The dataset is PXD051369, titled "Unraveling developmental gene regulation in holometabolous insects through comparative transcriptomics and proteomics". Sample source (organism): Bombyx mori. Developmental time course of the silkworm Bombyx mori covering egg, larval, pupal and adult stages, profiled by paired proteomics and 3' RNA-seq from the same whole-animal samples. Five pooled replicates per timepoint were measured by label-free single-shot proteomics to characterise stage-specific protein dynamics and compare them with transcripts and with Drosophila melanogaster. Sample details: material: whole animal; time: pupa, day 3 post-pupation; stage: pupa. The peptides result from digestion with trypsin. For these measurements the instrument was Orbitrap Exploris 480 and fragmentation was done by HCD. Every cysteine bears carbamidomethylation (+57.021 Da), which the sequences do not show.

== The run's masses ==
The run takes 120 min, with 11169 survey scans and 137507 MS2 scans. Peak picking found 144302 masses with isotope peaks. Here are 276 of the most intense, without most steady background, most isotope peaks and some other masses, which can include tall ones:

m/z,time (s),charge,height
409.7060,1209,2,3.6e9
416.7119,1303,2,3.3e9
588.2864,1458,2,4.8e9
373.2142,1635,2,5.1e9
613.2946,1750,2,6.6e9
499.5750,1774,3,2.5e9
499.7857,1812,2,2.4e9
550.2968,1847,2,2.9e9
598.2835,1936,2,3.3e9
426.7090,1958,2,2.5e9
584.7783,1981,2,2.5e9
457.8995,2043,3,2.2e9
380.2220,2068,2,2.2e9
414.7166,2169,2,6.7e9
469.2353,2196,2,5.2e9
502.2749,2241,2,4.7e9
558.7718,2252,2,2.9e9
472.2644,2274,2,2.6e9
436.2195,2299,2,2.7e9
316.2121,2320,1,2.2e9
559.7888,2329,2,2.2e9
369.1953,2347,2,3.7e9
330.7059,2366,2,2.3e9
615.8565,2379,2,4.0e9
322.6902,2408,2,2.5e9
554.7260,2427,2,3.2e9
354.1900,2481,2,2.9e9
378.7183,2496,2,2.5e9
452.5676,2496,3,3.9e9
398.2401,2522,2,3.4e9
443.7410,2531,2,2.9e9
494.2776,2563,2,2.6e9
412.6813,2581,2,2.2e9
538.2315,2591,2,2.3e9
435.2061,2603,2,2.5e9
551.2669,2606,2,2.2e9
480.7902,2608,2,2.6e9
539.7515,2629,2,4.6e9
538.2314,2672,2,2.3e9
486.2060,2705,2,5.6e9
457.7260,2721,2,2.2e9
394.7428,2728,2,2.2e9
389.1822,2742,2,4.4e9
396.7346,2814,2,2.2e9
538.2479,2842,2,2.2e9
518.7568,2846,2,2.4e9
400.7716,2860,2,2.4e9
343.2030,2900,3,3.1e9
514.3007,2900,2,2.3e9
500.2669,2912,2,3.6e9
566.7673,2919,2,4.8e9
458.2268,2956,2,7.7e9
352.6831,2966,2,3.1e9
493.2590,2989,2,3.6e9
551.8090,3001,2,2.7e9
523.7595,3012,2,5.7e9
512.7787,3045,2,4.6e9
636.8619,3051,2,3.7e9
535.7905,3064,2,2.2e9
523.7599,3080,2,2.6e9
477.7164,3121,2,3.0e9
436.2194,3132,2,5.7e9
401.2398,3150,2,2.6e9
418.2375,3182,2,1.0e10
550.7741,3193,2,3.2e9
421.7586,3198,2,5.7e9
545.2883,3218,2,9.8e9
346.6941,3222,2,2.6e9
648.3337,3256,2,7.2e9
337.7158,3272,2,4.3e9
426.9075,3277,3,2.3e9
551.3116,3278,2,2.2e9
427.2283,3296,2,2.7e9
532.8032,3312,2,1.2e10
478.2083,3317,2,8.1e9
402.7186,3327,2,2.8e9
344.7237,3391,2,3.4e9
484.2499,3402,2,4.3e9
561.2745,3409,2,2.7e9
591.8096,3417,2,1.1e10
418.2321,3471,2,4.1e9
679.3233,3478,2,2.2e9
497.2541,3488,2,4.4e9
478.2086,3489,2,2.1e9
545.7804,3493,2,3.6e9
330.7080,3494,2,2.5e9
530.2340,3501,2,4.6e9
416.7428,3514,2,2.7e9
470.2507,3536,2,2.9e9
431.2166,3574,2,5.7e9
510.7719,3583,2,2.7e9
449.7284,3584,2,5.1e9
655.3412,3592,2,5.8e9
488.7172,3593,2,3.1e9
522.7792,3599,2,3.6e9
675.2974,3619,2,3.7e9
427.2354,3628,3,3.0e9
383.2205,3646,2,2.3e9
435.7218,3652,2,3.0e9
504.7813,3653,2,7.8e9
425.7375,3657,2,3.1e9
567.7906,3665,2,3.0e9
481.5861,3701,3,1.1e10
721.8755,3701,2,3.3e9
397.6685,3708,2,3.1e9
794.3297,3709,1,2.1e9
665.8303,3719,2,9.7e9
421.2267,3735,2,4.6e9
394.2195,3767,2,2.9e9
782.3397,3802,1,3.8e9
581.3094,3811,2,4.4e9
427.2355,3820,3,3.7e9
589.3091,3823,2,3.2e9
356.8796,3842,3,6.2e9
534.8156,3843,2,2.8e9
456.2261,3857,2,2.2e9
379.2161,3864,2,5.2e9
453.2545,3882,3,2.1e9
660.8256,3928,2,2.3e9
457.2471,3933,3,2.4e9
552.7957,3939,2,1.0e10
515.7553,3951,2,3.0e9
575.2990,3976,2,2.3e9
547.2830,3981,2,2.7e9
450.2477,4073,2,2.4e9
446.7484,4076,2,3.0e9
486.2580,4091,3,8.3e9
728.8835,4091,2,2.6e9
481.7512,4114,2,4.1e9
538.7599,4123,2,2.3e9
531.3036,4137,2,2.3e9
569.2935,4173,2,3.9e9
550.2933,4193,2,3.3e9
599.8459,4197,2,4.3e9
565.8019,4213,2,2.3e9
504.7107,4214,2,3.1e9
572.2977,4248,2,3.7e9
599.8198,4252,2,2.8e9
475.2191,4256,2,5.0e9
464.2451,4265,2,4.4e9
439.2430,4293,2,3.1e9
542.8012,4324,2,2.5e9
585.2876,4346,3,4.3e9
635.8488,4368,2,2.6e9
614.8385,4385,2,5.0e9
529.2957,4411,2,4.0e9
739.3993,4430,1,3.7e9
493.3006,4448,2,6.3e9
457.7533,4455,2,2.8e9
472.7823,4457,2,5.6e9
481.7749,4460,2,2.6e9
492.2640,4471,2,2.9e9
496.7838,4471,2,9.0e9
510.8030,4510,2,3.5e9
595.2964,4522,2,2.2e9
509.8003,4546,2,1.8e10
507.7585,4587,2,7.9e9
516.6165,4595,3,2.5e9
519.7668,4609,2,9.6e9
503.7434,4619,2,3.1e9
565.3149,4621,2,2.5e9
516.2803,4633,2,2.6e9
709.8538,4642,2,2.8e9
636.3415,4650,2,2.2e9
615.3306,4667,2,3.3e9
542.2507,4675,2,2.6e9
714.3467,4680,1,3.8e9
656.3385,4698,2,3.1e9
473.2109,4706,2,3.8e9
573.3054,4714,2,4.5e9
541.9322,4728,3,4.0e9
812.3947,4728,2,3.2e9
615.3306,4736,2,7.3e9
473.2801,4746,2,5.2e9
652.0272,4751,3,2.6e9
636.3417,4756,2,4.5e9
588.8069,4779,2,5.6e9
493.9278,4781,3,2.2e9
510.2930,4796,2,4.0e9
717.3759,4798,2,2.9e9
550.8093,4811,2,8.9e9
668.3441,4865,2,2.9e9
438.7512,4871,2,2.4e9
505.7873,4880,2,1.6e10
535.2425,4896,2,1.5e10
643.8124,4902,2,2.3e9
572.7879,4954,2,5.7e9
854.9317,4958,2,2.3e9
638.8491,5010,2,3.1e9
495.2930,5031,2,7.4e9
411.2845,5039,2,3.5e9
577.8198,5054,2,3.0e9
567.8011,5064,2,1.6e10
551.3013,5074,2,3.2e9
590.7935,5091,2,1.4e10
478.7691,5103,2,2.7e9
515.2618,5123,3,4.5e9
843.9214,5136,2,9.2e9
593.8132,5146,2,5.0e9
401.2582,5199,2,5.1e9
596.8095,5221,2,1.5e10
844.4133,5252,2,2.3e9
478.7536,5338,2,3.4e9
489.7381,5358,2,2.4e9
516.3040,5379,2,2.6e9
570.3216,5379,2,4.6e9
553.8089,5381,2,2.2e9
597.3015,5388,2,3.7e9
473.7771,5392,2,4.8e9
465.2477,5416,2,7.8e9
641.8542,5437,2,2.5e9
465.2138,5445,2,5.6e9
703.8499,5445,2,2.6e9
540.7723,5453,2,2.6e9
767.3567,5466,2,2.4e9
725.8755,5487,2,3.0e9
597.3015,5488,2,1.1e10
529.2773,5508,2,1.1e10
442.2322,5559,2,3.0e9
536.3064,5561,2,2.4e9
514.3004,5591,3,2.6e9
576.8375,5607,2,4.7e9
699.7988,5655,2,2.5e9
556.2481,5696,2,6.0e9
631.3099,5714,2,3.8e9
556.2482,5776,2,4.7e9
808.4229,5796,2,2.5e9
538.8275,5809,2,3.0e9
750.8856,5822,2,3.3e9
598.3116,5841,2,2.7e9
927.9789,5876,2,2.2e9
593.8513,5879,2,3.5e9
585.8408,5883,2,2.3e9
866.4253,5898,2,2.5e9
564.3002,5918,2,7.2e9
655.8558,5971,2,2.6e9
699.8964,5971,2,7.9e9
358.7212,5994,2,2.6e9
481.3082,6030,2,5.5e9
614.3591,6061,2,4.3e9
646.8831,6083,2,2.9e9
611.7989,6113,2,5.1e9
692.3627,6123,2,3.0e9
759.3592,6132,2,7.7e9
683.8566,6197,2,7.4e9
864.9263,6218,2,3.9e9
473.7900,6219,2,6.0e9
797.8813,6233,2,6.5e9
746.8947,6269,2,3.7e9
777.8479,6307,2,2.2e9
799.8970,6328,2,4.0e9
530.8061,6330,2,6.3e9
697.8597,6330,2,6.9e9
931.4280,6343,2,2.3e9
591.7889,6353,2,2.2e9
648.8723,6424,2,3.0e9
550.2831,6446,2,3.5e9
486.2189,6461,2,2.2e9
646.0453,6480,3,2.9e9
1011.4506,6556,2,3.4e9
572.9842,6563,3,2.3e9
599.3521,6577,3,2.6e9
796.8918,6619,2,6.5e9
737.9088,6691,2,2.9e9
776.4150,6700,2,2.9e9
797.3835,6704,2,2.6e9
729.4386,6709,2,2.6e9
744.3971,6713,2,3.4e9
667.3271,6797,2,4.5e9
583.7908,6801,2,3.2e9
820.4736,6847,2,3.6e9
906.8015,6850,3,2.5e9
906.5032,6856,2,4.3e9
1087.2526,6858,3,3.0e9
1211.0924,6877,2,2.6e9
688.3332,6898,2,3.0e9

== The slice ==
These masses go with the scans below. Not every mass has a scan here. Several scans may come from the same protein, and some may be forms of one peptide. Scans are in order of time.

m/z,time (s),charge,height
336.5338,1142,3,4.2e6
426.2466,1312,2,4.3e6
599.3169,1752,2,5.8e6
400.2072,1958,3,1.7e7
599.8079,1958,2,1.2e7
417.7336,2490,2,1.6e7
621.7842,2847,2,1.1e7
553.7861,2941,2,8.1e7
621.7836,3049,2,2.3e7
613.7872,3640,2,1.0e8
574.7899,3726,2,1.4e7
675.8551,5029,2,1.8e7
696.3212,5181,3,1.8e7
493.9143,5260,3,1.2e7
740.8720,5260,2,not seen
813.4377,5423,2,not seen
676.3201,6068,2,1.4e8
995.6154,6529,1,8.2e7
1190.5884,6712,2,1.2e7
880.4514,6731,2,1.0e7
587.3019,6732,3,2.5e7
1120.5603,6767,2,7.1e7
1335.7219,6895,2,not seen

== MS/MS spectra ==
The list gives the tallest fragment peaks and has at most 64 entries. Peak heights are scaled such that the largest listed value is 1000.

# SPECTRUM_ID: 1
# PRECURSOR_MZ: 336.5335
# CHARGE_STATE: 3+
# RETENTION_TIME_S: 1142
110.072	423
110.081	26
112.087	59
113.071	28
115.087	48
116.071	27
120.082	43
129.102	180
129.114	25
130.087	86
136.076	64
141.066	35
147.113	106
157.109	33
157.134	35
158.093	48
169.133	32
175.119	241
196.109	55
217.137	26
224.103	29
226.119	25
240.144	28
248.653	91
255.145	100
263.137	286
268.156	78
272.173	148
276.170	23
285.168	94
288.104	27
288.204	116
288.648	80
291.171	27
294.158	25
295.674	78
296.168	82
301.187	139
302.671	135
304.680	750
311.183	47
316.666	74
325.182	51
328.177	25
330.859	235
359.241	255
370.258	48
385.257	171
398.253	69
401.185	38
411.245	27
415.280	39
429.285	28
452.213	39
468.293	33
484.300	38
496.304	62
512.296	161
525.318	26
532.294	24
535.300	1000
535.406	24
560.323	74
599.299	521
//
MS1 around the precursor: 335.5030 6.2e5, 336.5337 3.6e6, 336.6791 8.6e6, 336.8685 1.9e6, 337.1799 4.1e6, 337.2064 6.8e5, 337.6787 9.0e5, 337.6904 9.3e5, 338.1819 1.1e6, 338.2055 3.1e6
Explained peaks: 110.072 [immonium H], 359.241 [y3], 175.119 [y1], 330.859 [parent-NH3+++], 512.296 [b4], 288.204 [y2], 285.168 [b2], 248.653 [y4++], 316.666 [b5-NH3++], 398.253 [b3], 496.304 [y4], 112.087 [immonium R-NH3], 325.182 [b5++], 158.093 [y1-NH3], 370.258 [a3], 484.300 [a4], 157.109 [y1-H2O], 240.144 [y4-NH3++], 129.114 [a1]
Interpretation: RQINHALR (99%)

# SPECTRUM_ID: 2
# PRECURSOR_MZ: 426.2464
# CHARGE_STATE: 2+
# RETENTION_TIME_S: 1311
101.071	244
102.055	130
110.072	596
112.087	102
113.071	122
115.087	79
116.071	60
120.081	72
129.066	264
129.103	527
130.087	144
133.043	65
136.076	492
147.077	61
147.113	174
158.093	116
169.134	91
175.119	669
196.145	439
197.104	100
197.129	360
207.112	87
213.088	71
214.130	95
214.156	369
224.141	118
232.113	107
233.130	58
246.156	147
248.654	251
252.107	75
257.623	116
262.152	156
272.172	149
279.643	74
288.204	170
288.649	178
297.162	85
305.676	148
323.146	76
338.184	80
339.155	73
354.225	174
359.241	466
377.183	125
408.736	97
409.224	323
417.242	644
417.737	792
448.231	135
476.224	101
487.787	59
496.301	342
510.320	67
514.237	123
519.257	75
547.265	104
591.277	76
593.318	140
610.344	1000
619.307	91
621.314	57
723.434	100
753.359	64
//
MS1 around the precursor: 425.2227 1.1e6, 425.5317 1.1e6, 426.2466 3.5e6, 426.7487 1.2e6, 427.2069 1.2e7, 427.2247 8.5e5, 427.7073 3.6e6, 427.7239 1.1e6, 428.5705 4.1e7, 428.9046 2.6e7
Compared with scan 1, this peptide measures about 156.10 Da lighter. Shared peaks include that scan's y1, y2, y3, y4 and y4++.
Explained peaks: 610.344 [y5], 417.737 [parent-NH3++], 175.119 [y1], 417.242 [parent-H2O++], 110.072 [immonium H], 359.241 [y3], 214.156 [a2], 496.301 [y4], 248.654 [y4++], 101.071 [a1], 288.204 [y2], 305.676 [y5++], 593.318 [y5-NH3], 224.141 [b2-H2O], 158.093 [y1-NH3], 547.265 [b5-NH3], 112.087 [immonium R-NH3], 476.224 [b4-NH3], 723.434 [y6], 297.162 [y5-NH3++], 338.184 [b3-H2O], 323.146 [int. NHA], 252.107 [int. NH]
Interpretation: QINHALR (99%)

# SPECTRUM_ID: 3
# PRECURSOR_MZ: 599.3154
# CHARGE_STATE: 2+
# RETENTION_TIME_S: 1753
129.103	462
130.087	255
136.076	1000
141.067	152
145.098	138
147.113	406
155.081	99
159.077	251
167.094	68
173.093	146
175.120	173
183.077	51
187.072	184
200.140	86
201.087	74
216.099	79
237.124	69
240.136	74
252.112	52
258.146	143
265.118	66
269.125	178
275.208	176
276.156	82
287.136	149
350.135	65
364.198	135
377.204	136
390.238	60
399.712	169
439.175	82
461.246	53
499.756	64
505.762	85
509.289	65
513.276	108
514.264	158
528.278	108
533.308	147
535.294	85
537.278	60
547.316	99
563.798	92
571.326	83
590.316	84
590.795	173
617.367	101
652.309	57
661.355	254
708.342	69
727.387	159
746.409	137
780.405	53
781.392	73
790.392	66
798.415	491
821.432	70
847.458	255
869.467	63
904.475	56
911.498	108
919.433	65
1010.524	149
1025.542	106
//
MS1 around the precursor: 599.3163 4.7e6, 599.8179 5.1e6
Explained peaks: 798.415 [y7], 129.103 [y1-H2O], 147.113 [y1], 130.087 [y1-NH3], 661.355 [y6], 269.125 [b3-H2O], 399.712 [y7++], 287.136 [b3], 173.093 [b2], 258.146 [y2-H2O], 145.098 [a2], 377.204 [y3], 911.498 [y8], 513.276 [y9++], 1025.542 [y9], 547.316 [y5], 155.081 [b2-H2O], 563.798 [y10++], 590.316 [parent-H2O++], 276.156 [y2], 216.099 [int. TN], 781.392 [y7-NH3], 821.432 [b8], 708.342 [b7], 509.289 [a5], 537.278 [b5], 904.475 [b9-H2O], 780.405 [y7-H2O], 252.112 [int. HN]
Interpretation: ATNLHNGLTEK (99%)

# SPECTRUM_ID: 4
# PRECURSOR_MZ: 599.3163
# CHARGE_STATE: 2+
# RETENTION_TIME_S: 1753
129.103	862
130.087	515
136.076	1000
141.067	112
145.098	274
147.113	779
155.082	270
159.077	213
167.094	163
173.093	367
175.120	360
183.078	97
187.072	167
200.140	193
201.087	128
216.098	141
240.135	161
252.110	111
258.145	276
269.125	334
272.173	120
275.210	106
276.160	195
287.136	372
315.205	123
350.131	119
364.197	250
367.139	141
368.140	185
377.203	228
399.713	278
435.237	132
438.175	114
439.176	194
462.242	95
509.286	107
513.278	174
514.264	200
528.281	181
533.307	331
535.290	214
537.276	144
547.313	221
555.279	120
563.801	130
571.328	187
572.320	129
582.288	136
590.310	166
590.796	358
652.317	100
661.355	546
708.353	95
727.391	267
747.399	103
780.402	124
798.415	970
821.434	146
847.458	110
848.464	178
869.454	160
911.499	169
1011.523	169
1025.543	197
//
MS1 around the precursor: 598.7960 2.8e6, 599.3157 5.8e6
Same precursor as scan 3 and at about the same time. Recurring here: that scan's y5, y6, y7, y7++, y8, y9, y9++ and y10++.
Explained peaks: 798.415 [y7], 129.103 [y1-H2O], 147.113 [y1], 661.355 [y6], 130.087 [y1-NH3], 287.136 [b3], 173.093 [b2], 590.796 [parent-NH3++], 269.125 [b3-H2O], 399.713 [y7++], 258.145 [y2-H2O], 145.098 [a2], 155.082 [b2-H2O], 377.203 [y3], 547.313 [y5], 1025.543 [y9], 276.160 [y2], 513.278 [y9++], 911.499 [y8], 590.310 [parent-H2O++], 821.434 [b8], 537.276 [b5], 216.098 [int. TN], 563.801 [y10++], 780.402 [y7-H2O], 555.279 [y10-NH3++], 252.110 [int. HN], 509.286 [a5], 708.353 [b7]
Interpretation: ATNLHNGLTEK (99%)

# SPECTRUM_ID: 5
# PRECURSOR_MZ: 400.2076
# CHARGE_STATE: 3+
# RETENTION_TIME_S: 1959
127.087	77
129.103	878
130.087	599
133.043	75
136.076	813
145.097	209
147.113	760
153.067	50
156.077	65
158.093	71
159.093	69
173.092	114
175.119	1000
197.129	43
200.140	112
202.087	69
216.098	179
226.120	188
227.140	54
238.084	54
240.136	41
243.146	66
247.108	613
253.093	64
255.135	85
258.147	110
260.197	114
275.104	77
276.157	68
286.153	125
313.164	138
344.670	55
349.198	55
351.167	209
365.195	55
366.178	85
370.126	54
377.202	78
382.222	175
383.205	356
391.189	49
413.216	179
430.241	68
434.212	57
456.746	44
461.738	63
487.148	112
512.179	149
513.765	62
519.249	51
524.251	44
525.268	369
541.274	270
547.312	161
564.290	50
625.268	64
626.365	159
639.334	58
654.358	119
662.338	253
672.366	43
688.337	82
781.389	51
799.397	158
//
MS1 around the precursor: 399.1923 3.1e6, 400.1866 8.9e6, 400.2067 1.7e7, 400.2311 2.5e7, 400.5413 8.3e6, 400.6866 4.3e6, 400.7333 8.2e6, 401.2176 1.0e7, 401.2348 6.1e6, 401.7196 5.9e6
Against scan 4, the neutral mass is about 0.98 Da heavier. Recurring here: scan 4's b2, y1, y2, y3 and y5. Shifted by that mass, divided by the ion's charge: that scan's y6 to 662.338, y7 to 799.397, y9++ to 513.765, y10++ to 564.290.
Explained peaks: 129.103 [y1-H2O], 147.113 [y1], 130.087 [y1-NH3], 662.338 [y6], 145.097 [a2], 547.312 [y5], 799.397 [y7], 173.092 [b2], 258.147 [y2-H2O], 366.178 [int. LHN(deam)], 377.202 [y3], 276.157 [y2], 513.765 [y9++], 365.195 [int. NLH], 781.389 [y7-H2O], 564.290 [y10++], 456.746 [y8++]
Interpretation: ATNLHN(deam)GLTEK (99%)

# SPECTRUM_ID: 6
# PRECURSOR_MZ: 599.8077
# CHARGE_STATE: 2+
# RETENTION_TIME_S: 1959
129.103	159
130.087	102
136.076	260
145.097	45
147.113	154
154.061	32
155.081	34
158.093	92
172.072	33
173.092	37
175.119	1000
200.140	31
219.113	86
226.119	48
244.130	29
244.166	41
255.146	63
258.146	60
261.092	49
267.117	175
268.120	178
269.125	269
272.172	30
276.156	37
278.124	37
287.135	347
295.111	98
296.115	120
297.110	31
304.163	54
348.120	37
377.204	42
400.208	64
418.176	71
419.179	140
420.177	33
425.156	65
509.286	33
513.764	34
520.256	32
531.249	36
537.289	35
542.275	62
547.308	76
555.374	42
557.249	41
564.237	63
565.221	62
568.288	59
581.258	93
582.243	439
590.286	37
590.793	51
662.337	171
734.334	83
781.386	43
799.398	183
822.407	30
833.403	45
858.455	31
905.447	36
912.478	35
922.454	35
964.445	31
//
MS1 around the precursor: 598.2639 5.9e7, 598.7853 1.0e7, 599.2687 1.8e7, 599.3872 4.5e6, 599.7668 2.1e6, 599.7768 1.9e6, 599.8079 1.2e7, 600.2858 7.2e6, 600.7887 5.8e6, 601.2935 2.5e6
Same neutral mass as scan 5, in a different charge state and at about the same time. Recurring here: that scan's b2, y1, y2, y3, y5, y6, y7 and y9++.
Explained peaks: 287.135 [b3], 269.125 [b3-H2O], 799.398 [y7], 662.337 [y6], 129.103 [y1-H2O], 147.113 [y1], 130.087 [y1-NH3], 547.308 [y5], 258.146 [y2-H2O], 145.097 [a2], 781.386 [y7-H2O], 377.204 [y3], 173.092 [b2], 276.156 [y2], 905.447 [b9-H2O], 912.478 [y8], 155.081 [b2-H2O], 513.764 [y9++], 520.256 [b5-NH3], 822.407 [b8]
Interpretation: ATNLHN(deam)GLTEK (99%)

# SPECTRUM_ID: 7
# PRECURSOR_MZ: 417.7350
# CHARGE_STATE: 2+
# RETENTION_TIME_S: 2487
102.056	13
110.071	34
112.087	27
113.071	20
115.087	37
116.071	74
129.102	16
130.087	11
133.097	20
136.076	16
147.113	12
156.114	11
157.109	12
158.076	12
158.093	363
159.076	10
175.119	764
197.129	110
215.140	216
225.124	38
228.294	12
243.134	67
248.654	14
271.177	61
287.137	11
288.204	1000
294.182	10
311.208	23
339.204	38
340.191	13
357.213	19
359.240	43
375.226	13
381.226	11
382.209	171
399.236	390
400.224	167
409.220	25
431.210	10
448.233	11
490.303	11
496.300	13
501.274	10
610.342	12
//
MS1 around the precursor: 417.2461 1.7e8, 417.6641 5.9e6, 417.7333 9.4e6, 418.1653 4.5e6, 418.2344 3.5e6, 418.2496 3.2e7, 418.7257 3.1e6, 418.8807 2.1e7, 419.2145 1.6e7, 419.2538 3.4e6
Relative to scan 2, this peptide measures about 17.02 Da lighter. The peaks in common include that scan's y1, y2, y3, y4, y4++ and y5.
Explained peaks: 288.204 [y2], 175.119 [y1], 158.093 [y1-NH3], 197.129 [a2], 271.177 [y2-NH3], 359.240 [y3], 225.124 [b2], 110.071 [immonium H], 112.087 [immonium R-NH3], 409.220 [parent-NH3++], 248.654 [y4++], 496.300 [y4], 610.342 [y5], 157.109 [y1-H2O]
Interpretation: (pyro)-QINHALR (95%)

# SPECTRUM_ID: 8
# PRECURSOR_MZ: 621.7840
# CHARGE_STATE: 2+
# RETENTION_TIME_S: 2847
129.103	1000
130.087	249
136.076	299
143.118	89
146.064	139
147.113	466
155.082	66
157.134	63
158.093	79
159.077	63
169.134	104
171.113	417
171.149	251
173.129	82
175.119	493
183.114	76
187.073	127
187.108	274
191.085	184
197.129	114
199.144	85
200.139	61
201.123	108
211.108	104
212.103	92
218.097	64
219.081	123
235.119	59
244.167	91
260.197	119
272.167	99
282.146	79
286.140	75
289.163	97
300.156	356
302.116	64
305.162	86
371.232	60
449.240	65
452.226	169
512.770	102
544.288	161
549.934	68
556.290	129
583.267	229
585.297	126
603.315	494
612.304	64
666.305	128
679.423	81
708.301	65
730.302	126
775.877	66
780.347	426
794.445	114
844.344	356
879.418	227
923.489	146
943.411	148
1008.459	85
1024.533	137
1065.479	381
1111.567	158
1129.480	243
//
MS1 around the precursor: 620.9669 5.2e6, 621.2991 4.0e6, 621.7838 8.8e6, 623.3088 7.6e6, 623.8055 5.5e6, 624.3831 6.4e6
Explained peaks: 175.119 [y1], 780.347 [y6-CH4SO], 171.113 [b2], 1065.479 [y9-CH4SO], 300.156 [b3], 844.344 [y6], 136.076 [immonium Y], 1129.480 [y9], 583.267 [y4], 879.418 [y7-CH4SO], 452.226 [y3], 943.411 [y7], 666.305 [y5-CH4SO], 730.302 [y5], 289.163 [y2], 143.118 [a2], 1008.459 [y8-CH4SO], 282.146 [b3-H2O], 158.093 [y1-NH3], 286.140 [int. GEV]
Interpretation: IGEVNM(ox)MYNR (95%)

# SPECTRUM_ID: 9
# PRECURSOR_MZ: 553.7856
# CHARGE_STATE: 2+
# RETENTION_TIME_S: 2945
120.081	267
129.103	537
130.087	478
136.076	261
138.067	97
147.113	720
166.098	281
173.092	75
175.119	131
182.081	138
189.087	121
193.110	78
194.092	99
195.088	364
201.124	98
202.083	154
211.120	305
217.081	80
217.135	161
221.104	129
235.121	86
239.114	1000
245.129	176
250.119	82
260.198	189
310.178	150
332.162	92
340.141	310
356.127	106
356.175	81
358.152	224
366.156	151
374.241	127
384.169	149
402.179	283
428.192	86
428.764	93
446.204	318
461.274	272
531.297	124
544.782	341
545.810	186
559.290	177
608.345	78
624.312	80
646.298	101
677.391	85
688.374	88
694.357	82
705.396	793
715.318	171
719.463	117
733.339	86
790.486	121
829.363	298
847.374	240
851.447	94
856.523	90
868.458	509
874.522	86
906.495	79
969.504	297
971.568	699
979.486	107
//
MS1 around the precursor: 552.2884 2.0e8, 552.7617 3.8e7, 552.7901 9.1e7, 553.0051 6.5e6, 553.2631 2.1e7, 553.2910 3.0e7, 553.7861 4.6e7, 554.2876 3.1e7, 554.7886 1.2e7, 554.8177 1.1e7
Explained peaks: 239.114 [b2], 705.396 [y6], 147.113 [y1], 129.103 [y1-H2O], 868.458 [y7], 130.087 [y1-NH3], 544.782 [parent-H2O++], 446.204 [int. PFSN], 211.120 [a2], 829.363 [b7-H2O], 969.504 [y8], 402.179 [b3], 461.274 [y4], 120.081 [immonium F], 136.076 [immonium Y], 847.374 [b7], 260.198 [y2], 559.290 [int. PFSNI], 245.129 [int. PF], 715.318 [b6-H2O], 217.135 [int. PF-CO], 202.083 [int. SN], 384.169 [b3-H2O], 221.104 [b2-H2O], 374.241 [y3], 646.298 [b5], 332.162 [int. PFS], 688.374 [y6-NH3], 733.339 [b6], 250.119 [b4++], 608.345 [y5]
Interpretation: HTYPFSNIK (99%)

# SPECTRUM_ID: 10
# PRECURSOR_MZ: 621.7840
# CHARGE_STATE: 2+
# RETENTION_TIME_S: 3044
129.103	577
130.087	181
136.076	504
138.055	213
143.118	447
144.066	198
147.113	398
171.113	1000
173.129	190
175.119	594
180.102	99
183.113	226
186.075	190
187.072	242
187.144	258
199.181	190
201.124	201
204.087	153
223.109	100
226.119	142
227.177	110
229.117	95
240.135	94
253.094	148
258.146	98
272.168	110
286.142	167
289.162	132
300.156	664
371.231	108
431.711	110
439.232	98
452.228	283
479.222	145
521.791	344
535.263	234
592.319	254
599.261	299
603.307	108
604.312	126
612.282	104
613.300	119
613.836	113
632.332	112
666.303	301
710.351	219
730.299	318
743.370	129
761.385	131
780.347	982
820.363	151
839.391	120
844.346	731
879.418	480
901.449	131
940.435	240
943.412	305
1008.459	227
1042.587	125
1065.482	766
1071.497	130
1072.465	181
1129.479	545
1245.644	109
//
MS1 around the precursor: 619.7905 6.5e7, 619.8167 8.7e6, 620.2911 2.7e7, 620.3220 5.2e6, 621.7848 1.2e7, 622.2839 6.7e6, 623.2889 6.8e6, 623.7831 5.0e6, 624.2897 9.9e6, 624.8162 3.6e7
Same precursor as scan 8, but 3 min later. A modification may sit on another residue here, which would move the fragments between the two sites. The peaks in common include that scan's b3, y1, y2, y3, y5, y6, y7 and y9.
Explained peaks: 171.113 [b2], 780.347 [y6-CH4SO], 1065.482 [y9-CH4SO], 844.346 [y6], 300.156 [b3], 175.119 [y1], 1129.479 [y9], 136.076 [immonium Y], 879.418 [y7-CH4SO], 143.118 [a2], 730.299 [y5], 943.412 [y7], 666.303 [y5-CH4SO], 599.261 [y4], 452.228 [y3], 535.263 [y4-CH4SO], 1008.459 [y8-CH4SO], 1072.465 [y8], 286.142 [int. GEV], 289.162 [y2]
Interpretation: IGEVNMM(ox)YNR (95%)

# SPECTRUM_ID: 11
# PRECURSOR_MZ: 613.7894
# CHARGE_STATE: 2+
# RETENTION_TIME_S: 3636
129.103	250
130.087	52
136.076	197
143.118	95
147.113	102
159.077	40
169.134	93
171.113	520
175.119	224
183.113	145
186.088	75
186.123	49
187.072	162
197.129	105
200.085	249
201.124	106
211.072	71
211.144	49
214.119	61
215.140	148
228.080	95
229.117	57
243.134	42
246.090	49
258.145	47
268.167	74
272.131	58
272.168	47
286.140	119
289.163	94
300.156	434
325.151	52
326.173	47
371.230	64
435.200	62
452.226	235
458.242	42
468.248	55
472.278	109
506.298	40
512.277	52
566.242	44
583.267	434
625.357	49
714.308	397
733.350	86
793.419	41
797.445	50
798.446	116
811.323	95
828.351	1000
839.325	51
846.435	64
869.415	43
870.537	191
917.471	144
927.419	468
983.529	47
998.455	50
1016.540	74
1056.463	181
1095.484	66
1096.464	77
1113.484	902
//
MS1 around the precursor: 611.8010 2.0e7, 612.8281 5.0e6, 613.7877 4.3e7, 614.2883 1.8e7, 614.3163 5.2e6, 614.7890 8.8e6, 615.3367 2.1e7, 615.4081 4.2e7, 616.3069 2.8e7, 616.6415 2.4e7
Compared with scan 8, this peptide measures about 15.99 Da lighter. The peaks in common include scan 8's b2, b3, y1, y2, y3 and y4. Moved by the same mass: scan 8's y5 to 714.308, y6 to 828.351, y7 to 927.419, y9 to 1113.484.
Explained peaks: 828.351 [y6], 1113.484 [y9], 171.113 [b2], 927.419 [y7], 300.156 [b3], 583.267 [y4], 714.308 [y5], 452.226 [y3], 175.119 [y1], 136.076 [immonium Y], 1056.463 [y8], 187.072 [int. GE], 286.140 [int. GEV], 201.124 [int. EV-CO], 143.118 [a2], 811.323 [y6-NH3], 289.163 [y2], 1096.464 [y9-NH3], 1095.484 [y9-H2O], 435.200 [y3-NH3], 214.119 [int. VN], 229.117 [int. EV], 246.090 [int. NM], 186.123 [int. VN-CO], 566.242 [y4-NH3], 159.077 [int. GE-CO]
Interpretation: IGEVNMMYNR (99%)
Likely co-fragmented peptide: IPVAITDSGTPR/2 at m/z 613.84, with 211.144 [b2], 733.350 [y7], 797.445 [b8], 846.435 [y8], 917.471 [y9], 1016.540 [y10]

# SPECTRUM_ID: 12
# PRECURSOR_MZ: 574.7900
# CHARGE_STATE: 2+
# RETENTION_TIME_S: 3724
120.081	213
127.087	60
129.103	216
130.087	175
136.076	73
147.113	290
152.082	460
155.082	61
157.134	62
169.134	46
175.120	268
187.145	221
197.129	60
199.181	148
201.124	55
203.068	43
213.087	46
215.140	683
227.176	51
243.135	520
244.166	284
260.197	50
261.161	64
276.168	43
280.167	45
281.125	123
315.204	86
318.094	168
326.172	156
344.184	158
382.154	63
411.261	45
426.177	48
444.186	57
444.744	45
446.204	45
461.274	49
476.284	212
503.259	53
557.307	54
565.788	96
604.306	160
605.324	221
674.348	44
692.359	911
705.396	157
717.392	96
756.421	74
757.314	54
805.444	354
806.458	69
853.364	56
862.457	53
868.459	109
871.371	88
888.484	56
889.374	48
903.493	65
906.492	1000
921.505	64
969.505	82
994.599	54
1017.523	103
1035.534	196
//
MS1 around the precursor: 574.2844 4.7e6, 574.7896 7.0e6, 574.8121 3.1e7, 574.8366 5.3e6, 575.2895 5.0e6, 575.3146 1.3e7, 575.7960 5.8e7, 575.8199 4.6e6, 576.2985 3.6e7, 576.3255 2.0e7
Compared with scan 9, this peptide measures about 42.01 Da heavier. The peaks in common include scan 9's y1, y2, y4, y6, y7 and y8. Shifted by that mass: that scan's b2 to 281.125, b3 to 444.186.
Explained peaks: 152.082 [a1], 147.113 [y1], 129.103 [y1-H2O], 120.081 [immonium F], 130.087 [y1-NH3], 705.396 [y6], 281.125 [b2], 868.459 [y7], 565.788 [parent-H2O++], 871.371 [b7-H2O], 969.505 [y8], 136.076 [immonium Y], 444.186 [b3], 260.197 [y2], 461.274 [y4], 426.177 [b3-H2O], 446.204 [int. PFSN]
Interpretation: (ac)-HTYPFSNIK (80%)

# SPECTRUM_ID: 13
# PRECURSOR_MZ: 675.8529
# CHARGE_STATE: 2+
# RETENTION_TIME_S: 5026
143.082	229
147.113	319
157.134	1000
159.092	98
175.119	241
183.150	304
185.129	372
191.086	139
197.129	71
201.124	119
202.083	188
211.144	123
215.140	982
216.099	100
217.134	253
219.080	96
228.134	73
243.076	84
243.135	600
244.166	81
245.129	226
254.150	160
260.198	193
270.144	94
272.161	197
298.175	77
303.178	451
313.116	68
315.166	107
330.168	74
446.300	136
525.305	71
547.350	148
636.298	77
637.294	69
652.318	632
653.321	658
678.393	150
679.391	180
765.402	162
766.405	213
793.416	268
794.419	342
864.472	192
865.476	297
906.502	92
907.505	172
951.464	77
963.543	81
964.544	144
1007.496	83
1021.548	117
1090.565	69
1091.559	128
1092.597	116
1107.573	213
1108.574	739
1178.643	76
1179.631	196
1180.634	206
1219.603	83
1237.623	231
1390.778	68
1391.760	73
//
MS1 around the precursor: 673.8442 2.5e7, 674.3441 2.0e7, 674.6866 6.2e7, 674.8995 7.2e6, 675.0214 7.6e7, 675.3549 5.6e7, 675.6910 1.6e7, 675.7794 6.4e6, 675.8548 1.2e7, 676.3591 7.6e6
Explained peaks: 215.140 [a2], 1108.574 [y10 iso1], 243.135 [b2], 794.419 [y7 iso1], 147.113 [y1], 793.416 [y7], 1107.573 [y10], 260.198 [y2], 679.391 [y6 iso1], 907.505 [y8 iso1], 678.393 [y6], 547.350 [y5], 446.300 [y4], 1091.559 [y10-NH3 iso1], 315.166 [int. SNL], 906.502 [y8], 1219.603 [y11-NH3], 330.168 [b3], 1090.565 [y10-NH3]
Interpretation: IESNLDMTSVLK isolated at M+1 (70%); alternatively IESN(deam)LDMTSVLK (30%)

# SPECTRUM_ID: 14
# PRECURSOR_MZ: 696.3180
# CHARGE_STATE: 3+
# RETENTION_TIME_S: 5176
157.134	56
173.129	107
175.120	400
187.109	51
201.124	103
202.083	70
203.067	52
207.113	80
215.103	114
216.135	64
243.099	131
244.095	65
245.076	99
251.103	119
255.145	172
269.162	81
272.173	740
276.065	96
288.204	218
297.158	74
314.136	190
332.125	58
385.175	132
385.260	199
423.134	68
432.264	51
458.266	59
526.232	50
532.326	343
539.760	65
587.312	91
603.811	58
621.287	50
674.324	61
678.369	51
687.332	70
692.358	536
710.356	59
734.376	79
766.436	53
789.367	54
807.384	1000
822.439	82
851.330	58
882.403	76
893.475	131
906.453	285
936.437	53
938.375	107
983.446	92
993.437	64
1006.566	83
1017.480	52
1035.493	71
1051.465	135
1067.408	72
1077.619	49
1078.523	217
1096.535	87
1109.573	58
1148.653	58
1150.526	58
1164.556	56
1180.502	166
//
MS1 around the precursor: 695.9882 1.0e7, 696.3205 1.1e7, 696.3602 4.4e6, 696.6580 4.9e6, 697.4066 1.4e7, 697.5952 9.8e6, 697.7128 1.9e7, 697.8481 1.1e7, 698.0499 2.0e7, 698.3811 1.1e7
Explained peaks: 807.384 [y6], 272.173 [y2], 692.358 [y5], 175.120 [y1], 532.326 [y4], 906.453 [y7], 385.260 [y3], 255.145 [y2-NH3], 1180.502 [b10], 1051.465 [b9], 215.103 [int. VD], 173.129 [a2], 201.124 [b2], 245.076 [int. DE], 276.065 [int. DC], 587.312 [b5], 734.376 [b6], 1035.493 [y8], 423.134 [int. DCF], 216.135 [int. SK], 458.266 [b4], 1150.526 [y9], 789.367 [y6-H2O], 936.437 [b8], 203.067 [int. SD], 1017.480 [y8-H2O], 187.109 [int. VD-CO], 526.232 [b9++]
Interpretation: ISKEEFSDDEVDCFIPR isolated at M+1 (99%)

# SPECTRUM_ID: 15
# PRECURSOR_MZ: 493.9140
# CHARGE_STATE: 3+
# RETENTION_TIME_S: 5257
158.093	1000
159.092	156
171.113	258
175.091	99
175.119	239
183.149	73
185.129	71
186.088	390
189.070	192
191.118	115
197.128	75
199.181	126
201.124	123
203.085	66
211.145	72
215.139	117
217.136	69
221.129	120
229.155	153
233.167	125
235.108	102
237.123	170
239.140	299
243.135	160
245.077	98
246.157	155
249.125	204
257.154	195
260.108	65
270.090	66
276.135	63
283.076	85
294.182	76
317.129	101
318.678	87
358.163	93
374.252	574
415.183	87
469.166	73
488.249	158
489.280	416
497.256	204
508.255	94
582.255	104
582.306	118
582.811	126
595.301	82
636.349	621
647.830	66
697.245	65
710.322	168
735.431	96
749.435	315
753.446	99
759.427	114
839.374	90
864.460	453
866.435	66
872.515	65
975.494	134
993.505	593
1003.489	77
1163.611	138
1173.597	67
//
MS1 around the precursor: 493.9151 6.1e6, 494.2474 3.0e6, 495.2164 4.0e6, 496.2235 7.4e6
Explained peaks: 158.093 [a2], 636.349 [y5], 993.505 [y8], 374.252 [y3], 864.460 [y7], 489.280 [y4], 186.088 [b2], 749.435 [y6], 171.113 [int. GI], 497.256 [y8++], 189.070 [int. MG], 243.135 [int. IE], 488.249 [y8-H2O++], 1163.611 [y10], 975.494 [y8-H2O], 582.811 [y10++ iso1], 582.306 [y10++], 215.139 [int. IE-CO], 317.129 [b3], 175.091 [int. AM-CO], 245.077 [int. ED], 358.163 [int. IED], 415.183 [int. GIED], 318.678 [y5++], 647.830 [y11++], 203.085 [int. AM], 260.108 [int. AMG]
Interpretation: NAMGIEDLFDARK (99%)

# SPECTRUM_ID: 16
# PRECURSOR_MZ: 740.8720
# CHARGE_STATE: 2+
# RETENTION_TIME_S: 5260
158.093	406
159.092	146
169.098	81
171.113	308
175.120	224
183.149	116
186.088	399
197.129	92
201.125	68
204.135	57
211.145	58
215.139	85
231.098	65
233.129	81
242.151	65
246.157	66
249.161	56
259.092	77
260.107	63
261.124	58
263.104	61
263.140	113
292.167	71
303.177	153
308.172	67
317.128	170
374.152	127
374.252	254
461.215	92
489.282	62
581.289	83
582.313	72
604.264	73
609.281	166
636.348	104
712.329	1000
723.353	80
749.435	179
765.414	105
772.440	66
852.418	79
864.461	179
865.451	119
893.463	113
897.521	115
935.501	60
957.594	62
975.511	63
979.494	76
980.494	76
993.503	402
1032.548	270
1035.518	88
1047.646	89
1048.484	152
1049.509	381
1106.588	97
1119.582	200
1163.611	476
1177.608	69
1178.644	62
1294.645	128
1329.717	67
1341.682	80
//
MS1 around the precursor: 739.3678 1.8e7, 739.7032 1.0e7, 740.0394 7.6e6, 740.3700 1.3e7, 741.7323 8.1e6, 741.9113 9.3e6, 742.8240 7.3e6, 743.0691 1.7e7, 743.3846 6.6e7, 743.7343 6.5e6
Explained peaks: 1163.611 [y10], 158.093 [a2], 993.503 [y8], 186.088 [b2], 374.252 [y3], 864.461 [y7], 749.435 [y6], 317.128 [b3], 1294.645 [y11], 374.152 [b4], 636.348 [y5], 1106.588 [y9], 582.313 [y10++], 260.107 [int. AMG], 489.282 [y4]
Interpretation: NAMGIEDLFDARK isolated at M+1 (99%)

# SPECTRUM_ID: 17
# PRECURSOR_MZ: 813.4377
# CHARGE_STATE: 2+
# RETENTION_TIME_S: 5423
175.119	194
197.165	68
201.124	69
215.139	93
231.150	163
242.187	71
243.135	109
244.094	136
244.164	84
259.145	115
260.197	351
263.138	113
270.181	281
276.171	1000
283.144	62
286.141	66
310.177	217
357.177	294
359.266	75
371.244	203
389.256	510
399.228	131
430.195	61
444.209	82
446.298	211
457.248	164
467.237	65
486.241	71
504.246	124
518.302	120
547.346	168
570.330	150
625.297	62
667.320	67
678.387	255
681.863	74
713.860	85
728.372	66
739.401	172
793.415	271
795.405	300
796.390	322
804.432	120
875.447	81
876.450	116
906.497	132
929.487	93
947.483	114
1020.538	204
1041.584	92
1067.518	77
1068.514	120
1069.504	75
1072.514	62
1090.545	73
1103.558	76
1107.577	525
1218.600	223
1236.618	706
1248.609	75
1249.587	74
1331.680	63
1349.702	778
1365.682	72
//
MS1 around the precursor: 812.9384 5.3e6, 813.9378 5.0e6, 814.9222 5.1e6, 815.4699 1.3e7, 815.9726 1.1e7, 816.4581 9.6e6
Explained peaks: 276.171 [b2], 1349.702 [y12], 1236.618 [y11], 1107.577 [y10], 389.256 [b3], 260.197 [y2], 793.415 [y7], 678.387 [y6], 1218.600 [y11-H2O], 446.298 [y4], 1020.538 [y9], 371.244 [b3-H2O], 739.401 [y13++], 547.346 [y5], 906.497 [y8], 518.302 [b4], 259.145 [b2-NH3], 947.483 [b8], 243.135 [int. IE], 215.139 [int. IE-CO], 444.209 [int. IESN], 359.266 [y3], 1249.587 [b11-NH3], 1090.545 [y10-NH3], 1365.682 [b12], 242.187 [y2-H2O], 1331.680 [y12-H2O], 625.297 [b11-NH3++], 430.195 [int. SNLD]
Interpretation: FKIESNLDMTSVLK isolated at M+1 (99%)

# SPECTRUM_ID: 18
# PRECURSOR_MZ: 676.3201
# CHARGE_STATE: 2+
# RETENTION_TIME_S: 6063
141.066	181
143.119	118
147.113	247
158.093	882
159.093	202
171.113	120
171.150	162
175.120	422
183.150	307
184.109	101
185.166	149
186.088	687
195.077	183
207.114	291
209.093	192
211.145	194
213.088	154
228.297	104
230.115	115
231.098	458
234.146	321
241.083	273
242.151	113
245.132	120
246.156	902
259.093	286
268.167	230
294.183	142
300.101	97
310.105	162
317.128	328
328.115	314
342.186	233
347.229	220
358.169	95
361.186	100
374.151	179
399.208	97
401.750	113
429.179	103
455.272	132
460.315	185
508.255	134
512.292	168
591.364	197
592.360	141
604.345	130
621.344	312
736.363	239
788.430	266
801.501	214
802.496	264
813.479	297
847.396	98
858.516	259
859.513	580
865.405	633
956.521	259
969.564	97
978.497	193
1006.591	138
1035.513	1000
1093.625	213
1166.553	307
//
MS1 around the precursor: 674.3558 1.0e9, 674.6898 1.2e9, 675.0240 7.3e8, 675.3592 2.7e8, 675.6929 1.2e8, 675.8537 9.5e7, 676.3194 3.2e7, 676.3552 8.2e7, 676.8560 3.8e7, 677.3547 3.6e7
Against scan 15, this peptide measures about 128.09 Da lighter. Recurring here: that scan's b2 and b3. Shifted by that mass: that scan's y3 to 246.156 (y2 here), y4 to 361.186 (y3 here), y5 to 508.255 (y4 here), y6 to 621.344 (y5 here), y7 to 736.363 (y6 here).
Explained peaks: 1035.513 [y9], 246.156 [y2], 158.093 [a2], 186.088 [b2], 865.405 [y7], 175.120 [y1], 317.128 [b3], 621.344 [y5], 1166.553 [y10], 736.363 [y6], 978.497 [y8], 374.151 [b4], 508.255 [y4], 171.113 [int. GI], 143.119 [int. GI-CO], 361.186 [y3], 847.396 [y7-H2O], 300.101 [b3-NH3]
Interpretation: NAMGIEDLFDAR (99%)

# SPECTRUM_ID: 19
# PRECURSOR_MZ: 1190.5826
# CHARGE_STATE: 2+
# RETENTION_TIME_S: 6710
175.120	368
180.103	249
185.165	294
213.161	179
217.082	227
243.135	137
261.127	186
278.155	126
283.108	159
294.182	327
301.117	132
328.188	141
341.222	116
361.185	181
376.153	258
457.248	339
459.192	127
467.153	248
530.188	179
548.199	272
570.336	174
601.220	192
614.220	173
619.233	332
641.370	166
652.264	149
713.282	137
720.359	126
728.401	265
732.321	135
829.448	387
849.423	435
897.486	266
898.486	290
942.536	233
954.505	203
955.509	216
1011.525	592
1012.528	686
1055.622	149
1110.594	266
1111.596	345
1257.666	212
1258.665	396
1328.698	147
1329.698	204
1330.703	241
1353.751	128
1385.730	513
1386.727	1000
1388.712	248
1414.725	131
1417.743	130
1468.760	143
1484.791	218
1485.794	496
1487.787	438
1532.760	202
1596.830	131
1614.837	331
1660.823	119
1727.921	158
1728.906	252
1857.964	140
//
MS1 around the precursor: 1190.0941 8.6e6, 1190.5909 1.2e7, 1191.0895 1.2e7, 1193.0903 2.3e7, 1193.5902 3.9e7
Explained peaks: 829.448 [y7], 457.248 [y3], 294.182 [y2], 185.165 [a2], 728.401 [y6], 1330.703 [y11], 942.536 [y8], 1532.760 [y13], 213.161 [b2], 570.336 [y4], 641.370 [y5], 1055.622 [y9], 328.188 [b3], 1596.830 [y14-CH4SO], 1417.743 [y12], 1353.751 [y12-CH4SO], 720.359 [b7], 1660.823 [y14]
Interpretation: IVDTGSFQDSQM(ox)LLTSALYFK (90%)
Likely co-fragmented peptide: LM(ox)DFELEVGAFVGGPPTQLGER/2 at m/z 1189.59, with 175.120 [y1], 261.127 [b2], 361.185 [y3], 376.153 [b3], 652.264 [b5], 897.486 [y8], 954.505 [y9], 1011.525 [y10], 1110.594 [y11], 1257.666 [y12], 1328.698 [y13], 1385.730 [y14], 1484.791 [y15]

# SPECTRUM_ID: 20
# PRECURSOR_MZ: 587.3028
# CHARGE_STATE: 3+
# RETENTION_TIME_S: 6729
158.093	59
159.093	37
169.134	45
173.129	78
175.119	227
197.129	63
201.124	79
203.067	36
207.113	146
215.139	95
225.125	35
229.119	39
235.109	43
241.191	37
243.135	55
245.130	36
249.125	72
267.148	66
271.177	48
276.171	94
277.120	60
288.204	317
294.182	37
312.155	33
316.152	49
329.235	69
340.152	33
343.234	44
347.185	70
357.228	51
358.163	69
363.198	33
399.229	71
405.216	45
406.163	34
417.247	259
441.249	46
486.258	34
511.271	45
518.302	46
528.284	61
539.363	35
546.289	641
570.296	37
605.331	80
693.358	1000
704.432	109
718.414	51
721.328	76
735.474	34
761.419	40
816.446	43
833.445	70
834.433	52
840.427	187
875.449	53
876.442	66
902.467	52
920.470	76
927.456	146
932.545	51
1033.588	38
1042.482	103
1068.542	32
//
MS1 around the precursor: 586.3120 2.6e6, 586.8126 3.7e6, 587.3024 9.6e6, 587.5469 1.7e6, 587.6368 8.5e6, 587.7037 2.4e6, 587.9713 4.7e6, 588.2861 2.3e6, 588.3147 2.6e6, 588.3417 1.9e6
Explained peaks: 693.358 [y5], 546.289 [y4], 288.204 [y2], 417.247 [y3], 175.119 [y1], 840.427 [y6], 207.113 [int. SF-CO], 927.456 [y7], 1042.482 [y8], 215.139 [int. EL-CO], 276.171 [b2], 605.331 [b5], 201.124 [int. LS], 173.129 [int. LS-CO], 920.470 [b8], 249.125 [int. FE-CO], 347.185 [y5++], 833.445 [b7], 528.284 [y4-H2O], 277.120 [int. FE], 158.093 [y1-NH3], 243.135 [int. EL], 902.467 [b8-H2O], 718.414 [b6], 316.152 [int. SLD], 271.177 [y2-NH3], 518.302 [b4], 405.216 [b3], 235.109 [int. SF], 229.119 [int. LD], 203.067 [int. DS], 225.125 [int. EL-H2O], 406.163 [int. FEE]
Interpretation: FKELSLDSFFEELR (99%)

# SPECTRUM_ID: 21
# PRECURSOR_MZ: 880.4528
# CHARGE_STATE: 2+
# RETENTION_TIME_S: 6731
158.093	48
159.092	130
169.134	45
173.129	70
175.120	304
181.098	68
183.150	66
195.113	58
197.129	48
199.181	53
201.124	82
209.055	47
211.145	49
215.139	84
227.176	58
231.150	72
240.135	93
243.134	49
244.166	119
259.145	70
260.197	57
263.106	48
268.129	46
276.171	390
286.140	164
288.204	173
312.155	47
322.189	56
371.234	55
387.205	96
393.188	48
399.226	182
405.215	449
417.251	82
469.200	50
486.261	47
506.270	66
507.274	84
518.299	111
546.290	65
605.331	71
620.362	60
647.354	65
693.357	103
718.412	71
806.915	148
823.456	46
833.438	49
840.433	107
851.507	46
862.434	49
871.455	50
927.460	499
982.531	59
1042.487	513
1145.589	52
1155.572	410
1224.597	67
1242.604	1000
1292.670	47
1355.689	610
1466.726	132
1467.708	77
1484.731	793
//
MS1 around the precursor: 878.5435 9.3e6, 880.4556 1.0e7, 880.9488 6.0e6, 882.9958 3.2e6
The same neutral mass as scan 20, in a different charge state and at about the same time. The peaks in common include that scan's y1, y2, y3, y4, y5, y6, y7 and y8.
Explained peaks: 1242.604 [y10], 1484.731 [y12], 1355.689 [y11], 1042.487 [y8], 927.460 [y7], 405.215 [b3], 1155.572 [y9], 276.171 [b2], 175.120 [y1], 288.204 [y2], 806.915 [y13++], 1466.726 [y12-H2O], 518.299 [b4], 840.433 [y6], 693.357 [y5], 387.205 [b3-H2O], 215.139 [int. EL-CO], 417.251 [y3], 201.124 [int. LS], 1467.708 [y12-NH3], 718.412 [b6], 605.331 [b5], 173.129 [int. LS-CO], 259.145 [b2-NH3], 1224.597 [y10-H2O], 546.290 [y4], 243.134 [int. EL], 833.438 [b7], 158.093 [y1-NH3]
Interpretation: FKELSLDSFFEELR (99%)

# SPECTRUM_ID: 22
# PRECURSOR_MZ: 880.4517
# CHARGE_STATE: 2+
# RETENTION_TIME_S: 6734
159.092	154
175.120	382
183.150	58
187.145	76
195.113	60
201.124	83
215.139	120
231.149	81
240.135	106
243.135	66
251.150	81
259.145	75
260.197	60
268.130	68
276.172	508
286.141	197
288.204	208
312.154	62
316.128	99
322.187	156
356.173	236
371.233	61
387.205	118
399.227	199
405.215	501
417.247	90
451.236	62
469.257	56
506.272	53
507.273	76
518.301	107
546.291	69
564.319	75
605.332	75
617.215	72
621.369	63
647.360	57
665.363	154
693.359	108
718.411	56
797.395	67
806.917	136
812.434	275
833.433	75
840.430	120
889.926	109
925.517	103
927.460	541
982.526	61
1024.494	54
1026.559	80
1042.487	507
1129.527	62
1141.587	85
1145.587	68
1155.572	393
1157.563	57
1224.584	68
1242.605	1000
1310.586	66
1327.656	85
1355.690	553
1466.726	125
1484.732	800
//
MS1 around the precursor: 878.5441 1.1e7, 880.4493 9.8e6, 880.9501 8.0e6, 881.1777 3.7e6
The same precursor as scan 21 and at about the same time. Shared peaks include scan 21's y6, y7, y8, y9, y10, y11, y12 and y13++.
Explained peaks: 1242.605 [y10], 1484.732 [y12], 1355.690 [y11], 927.460 [y7], 276.172 [b2], 1042.487 [y8], 405.215 [b3], 1155.572 [y9], 175.120 [y1], 288.204 [y2], 806.917 [y13++], 1466.726 [y12-H2O], 840.430 [y6], 215.139 [int. EL-CO], 387.205 [b3-H2O], 693.359 [y5], 518.301 [b4], 417.247 [y3], 201.124 [int. LS], 259.145 [b2-NH3], 605.332 [b5], 546.291 [y4], 1224.584 [y10-H2O], 243.135 [int. EL], 371.233 [int. KEL], 718.411 [b6]
Interpretation: FKELSLDSFFEELR (99%)

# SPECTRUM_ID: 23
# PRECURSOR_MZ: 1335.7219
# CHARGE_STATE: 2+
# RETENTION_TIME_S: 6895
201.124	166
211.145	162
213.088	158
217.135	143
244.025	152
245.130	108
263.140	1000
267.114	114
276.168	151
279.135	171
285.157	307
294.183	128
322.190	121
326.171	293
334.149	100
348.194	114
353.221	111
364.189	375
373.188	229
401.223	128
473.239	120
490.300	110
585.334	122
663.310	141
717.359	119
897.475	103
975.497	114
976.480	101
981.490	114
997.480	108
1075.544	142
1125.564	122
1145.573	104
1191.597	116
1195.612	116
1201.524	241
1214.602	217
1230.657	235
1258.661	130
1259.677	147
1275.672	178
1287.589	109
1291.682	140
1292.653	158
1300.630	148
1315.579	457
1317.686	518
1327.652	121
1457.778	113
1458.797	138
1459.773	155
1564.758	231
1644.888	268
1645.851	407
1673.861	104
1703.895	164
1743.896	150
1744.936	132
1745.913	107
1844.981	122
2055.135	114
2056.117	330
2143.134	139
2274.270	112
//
Explained peaks: 285.157 [b3], 1644.888 [y16], 373.188 [y3-NH3], 276.168 [y2], 1458.797 [y15], 1258.661 [y13], 1844.981 [y18], 1195.612 [b11-NH3], 2055.135 [y20], 975.497 [y10], 1145.573 [y12]
Interpretation: GNLIMSPITVWTVLAVIAEGASGNTR (70%)

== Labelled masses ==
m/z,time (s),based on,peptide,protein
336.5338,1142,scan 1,RQINHALR,Serpin-4A (Q6Q2D6)
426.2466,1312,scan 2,QINHALR,Serpin-4A (Q6Q2D6)
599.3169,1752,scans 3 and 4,ATNLHNGLTEK,Serpin-4A (Q6Q2D6)
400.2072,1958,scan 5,ATNLHN(deam)GLTEK,Serpin-4A (Q6Q2D6)
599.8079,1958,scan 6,ATNLHN(deam)GLTEK,Serpin-4A (Q6Q2D6)
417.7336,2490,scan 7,(pyro)-QINHALR,Serpin-4A (Q6Q2D6)
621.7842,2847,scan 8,IGEVNM(ox)MYNR,Serpin-4A (Q6Q2D6)
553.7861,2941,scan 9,HTYPFSNIK,Serpin-4A (Q6Q2D6)
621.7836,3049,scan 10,IGEVNMM(ox)YNR,Serpin-4A (Q6Q2D6)
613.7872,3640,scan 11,IGEVNMMYNR,Serpin-4A (Q6Q2D6)
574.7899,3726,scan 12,(ac)-HTYPFSNIK (uncertain),"Serpin-4A (Q6Q2D6), if the peptide is right"
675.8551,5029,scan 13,IESNLDMTSVLK isolated at M+1 (uncertain),Serpin-4A (Q6Q2D6)
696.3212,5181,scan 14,ISKEEFSDDEVDCFIPR isolated at M+1,Serpin-4A (Q6Q2D6)
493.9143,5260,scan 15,NAMGIEDLFDARK,Serpin-4A (Q6Q2D6)
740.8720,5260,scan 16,NAMGIEDLFDARK isolated at M+1,Serpin-4A (Q6Q2D6)
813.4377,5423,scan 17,FKIESNLDMTSVLK isolated at M+1,Serpin-4A (Q6Q2D6)
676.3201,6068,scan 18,NAMGIEDLFDAR,Serpin-4A (Q6Q2D6)
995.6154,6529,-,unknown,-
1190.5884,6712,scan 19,IVDTGSFQDSQM(ox)LLTSALYFK,Serpin-4A (Q6Q2D6)
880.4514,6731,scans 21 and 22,FKELSLDSFFEELR,Serpin-4A (Q6Q2D6)
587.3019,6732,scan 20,FKELSLDSFFEELR,Serpin-4A (Q6Q2D6)
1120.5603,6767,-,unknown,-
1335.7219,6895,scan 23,GNLIMSPITVWTVLAVIAEGASGNTR (uncertain),"Serpin-4A (Q6Q2D6), if the peptide is right"

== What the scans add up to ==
- Scans 1, 2, 3, 4, 5, 6, 7, 8, 9, 10, 11, 13, 14, 15, 16, 17, 18, 19, 20, 21 and 22: 12 peptides of Serpin-4A (692644, Q6Q2D6). These scans cover residues 23-33, 79-86, 175-195, 220-238 and 275-332 of its 410 residues. Scans 12 and 23 may belong here too.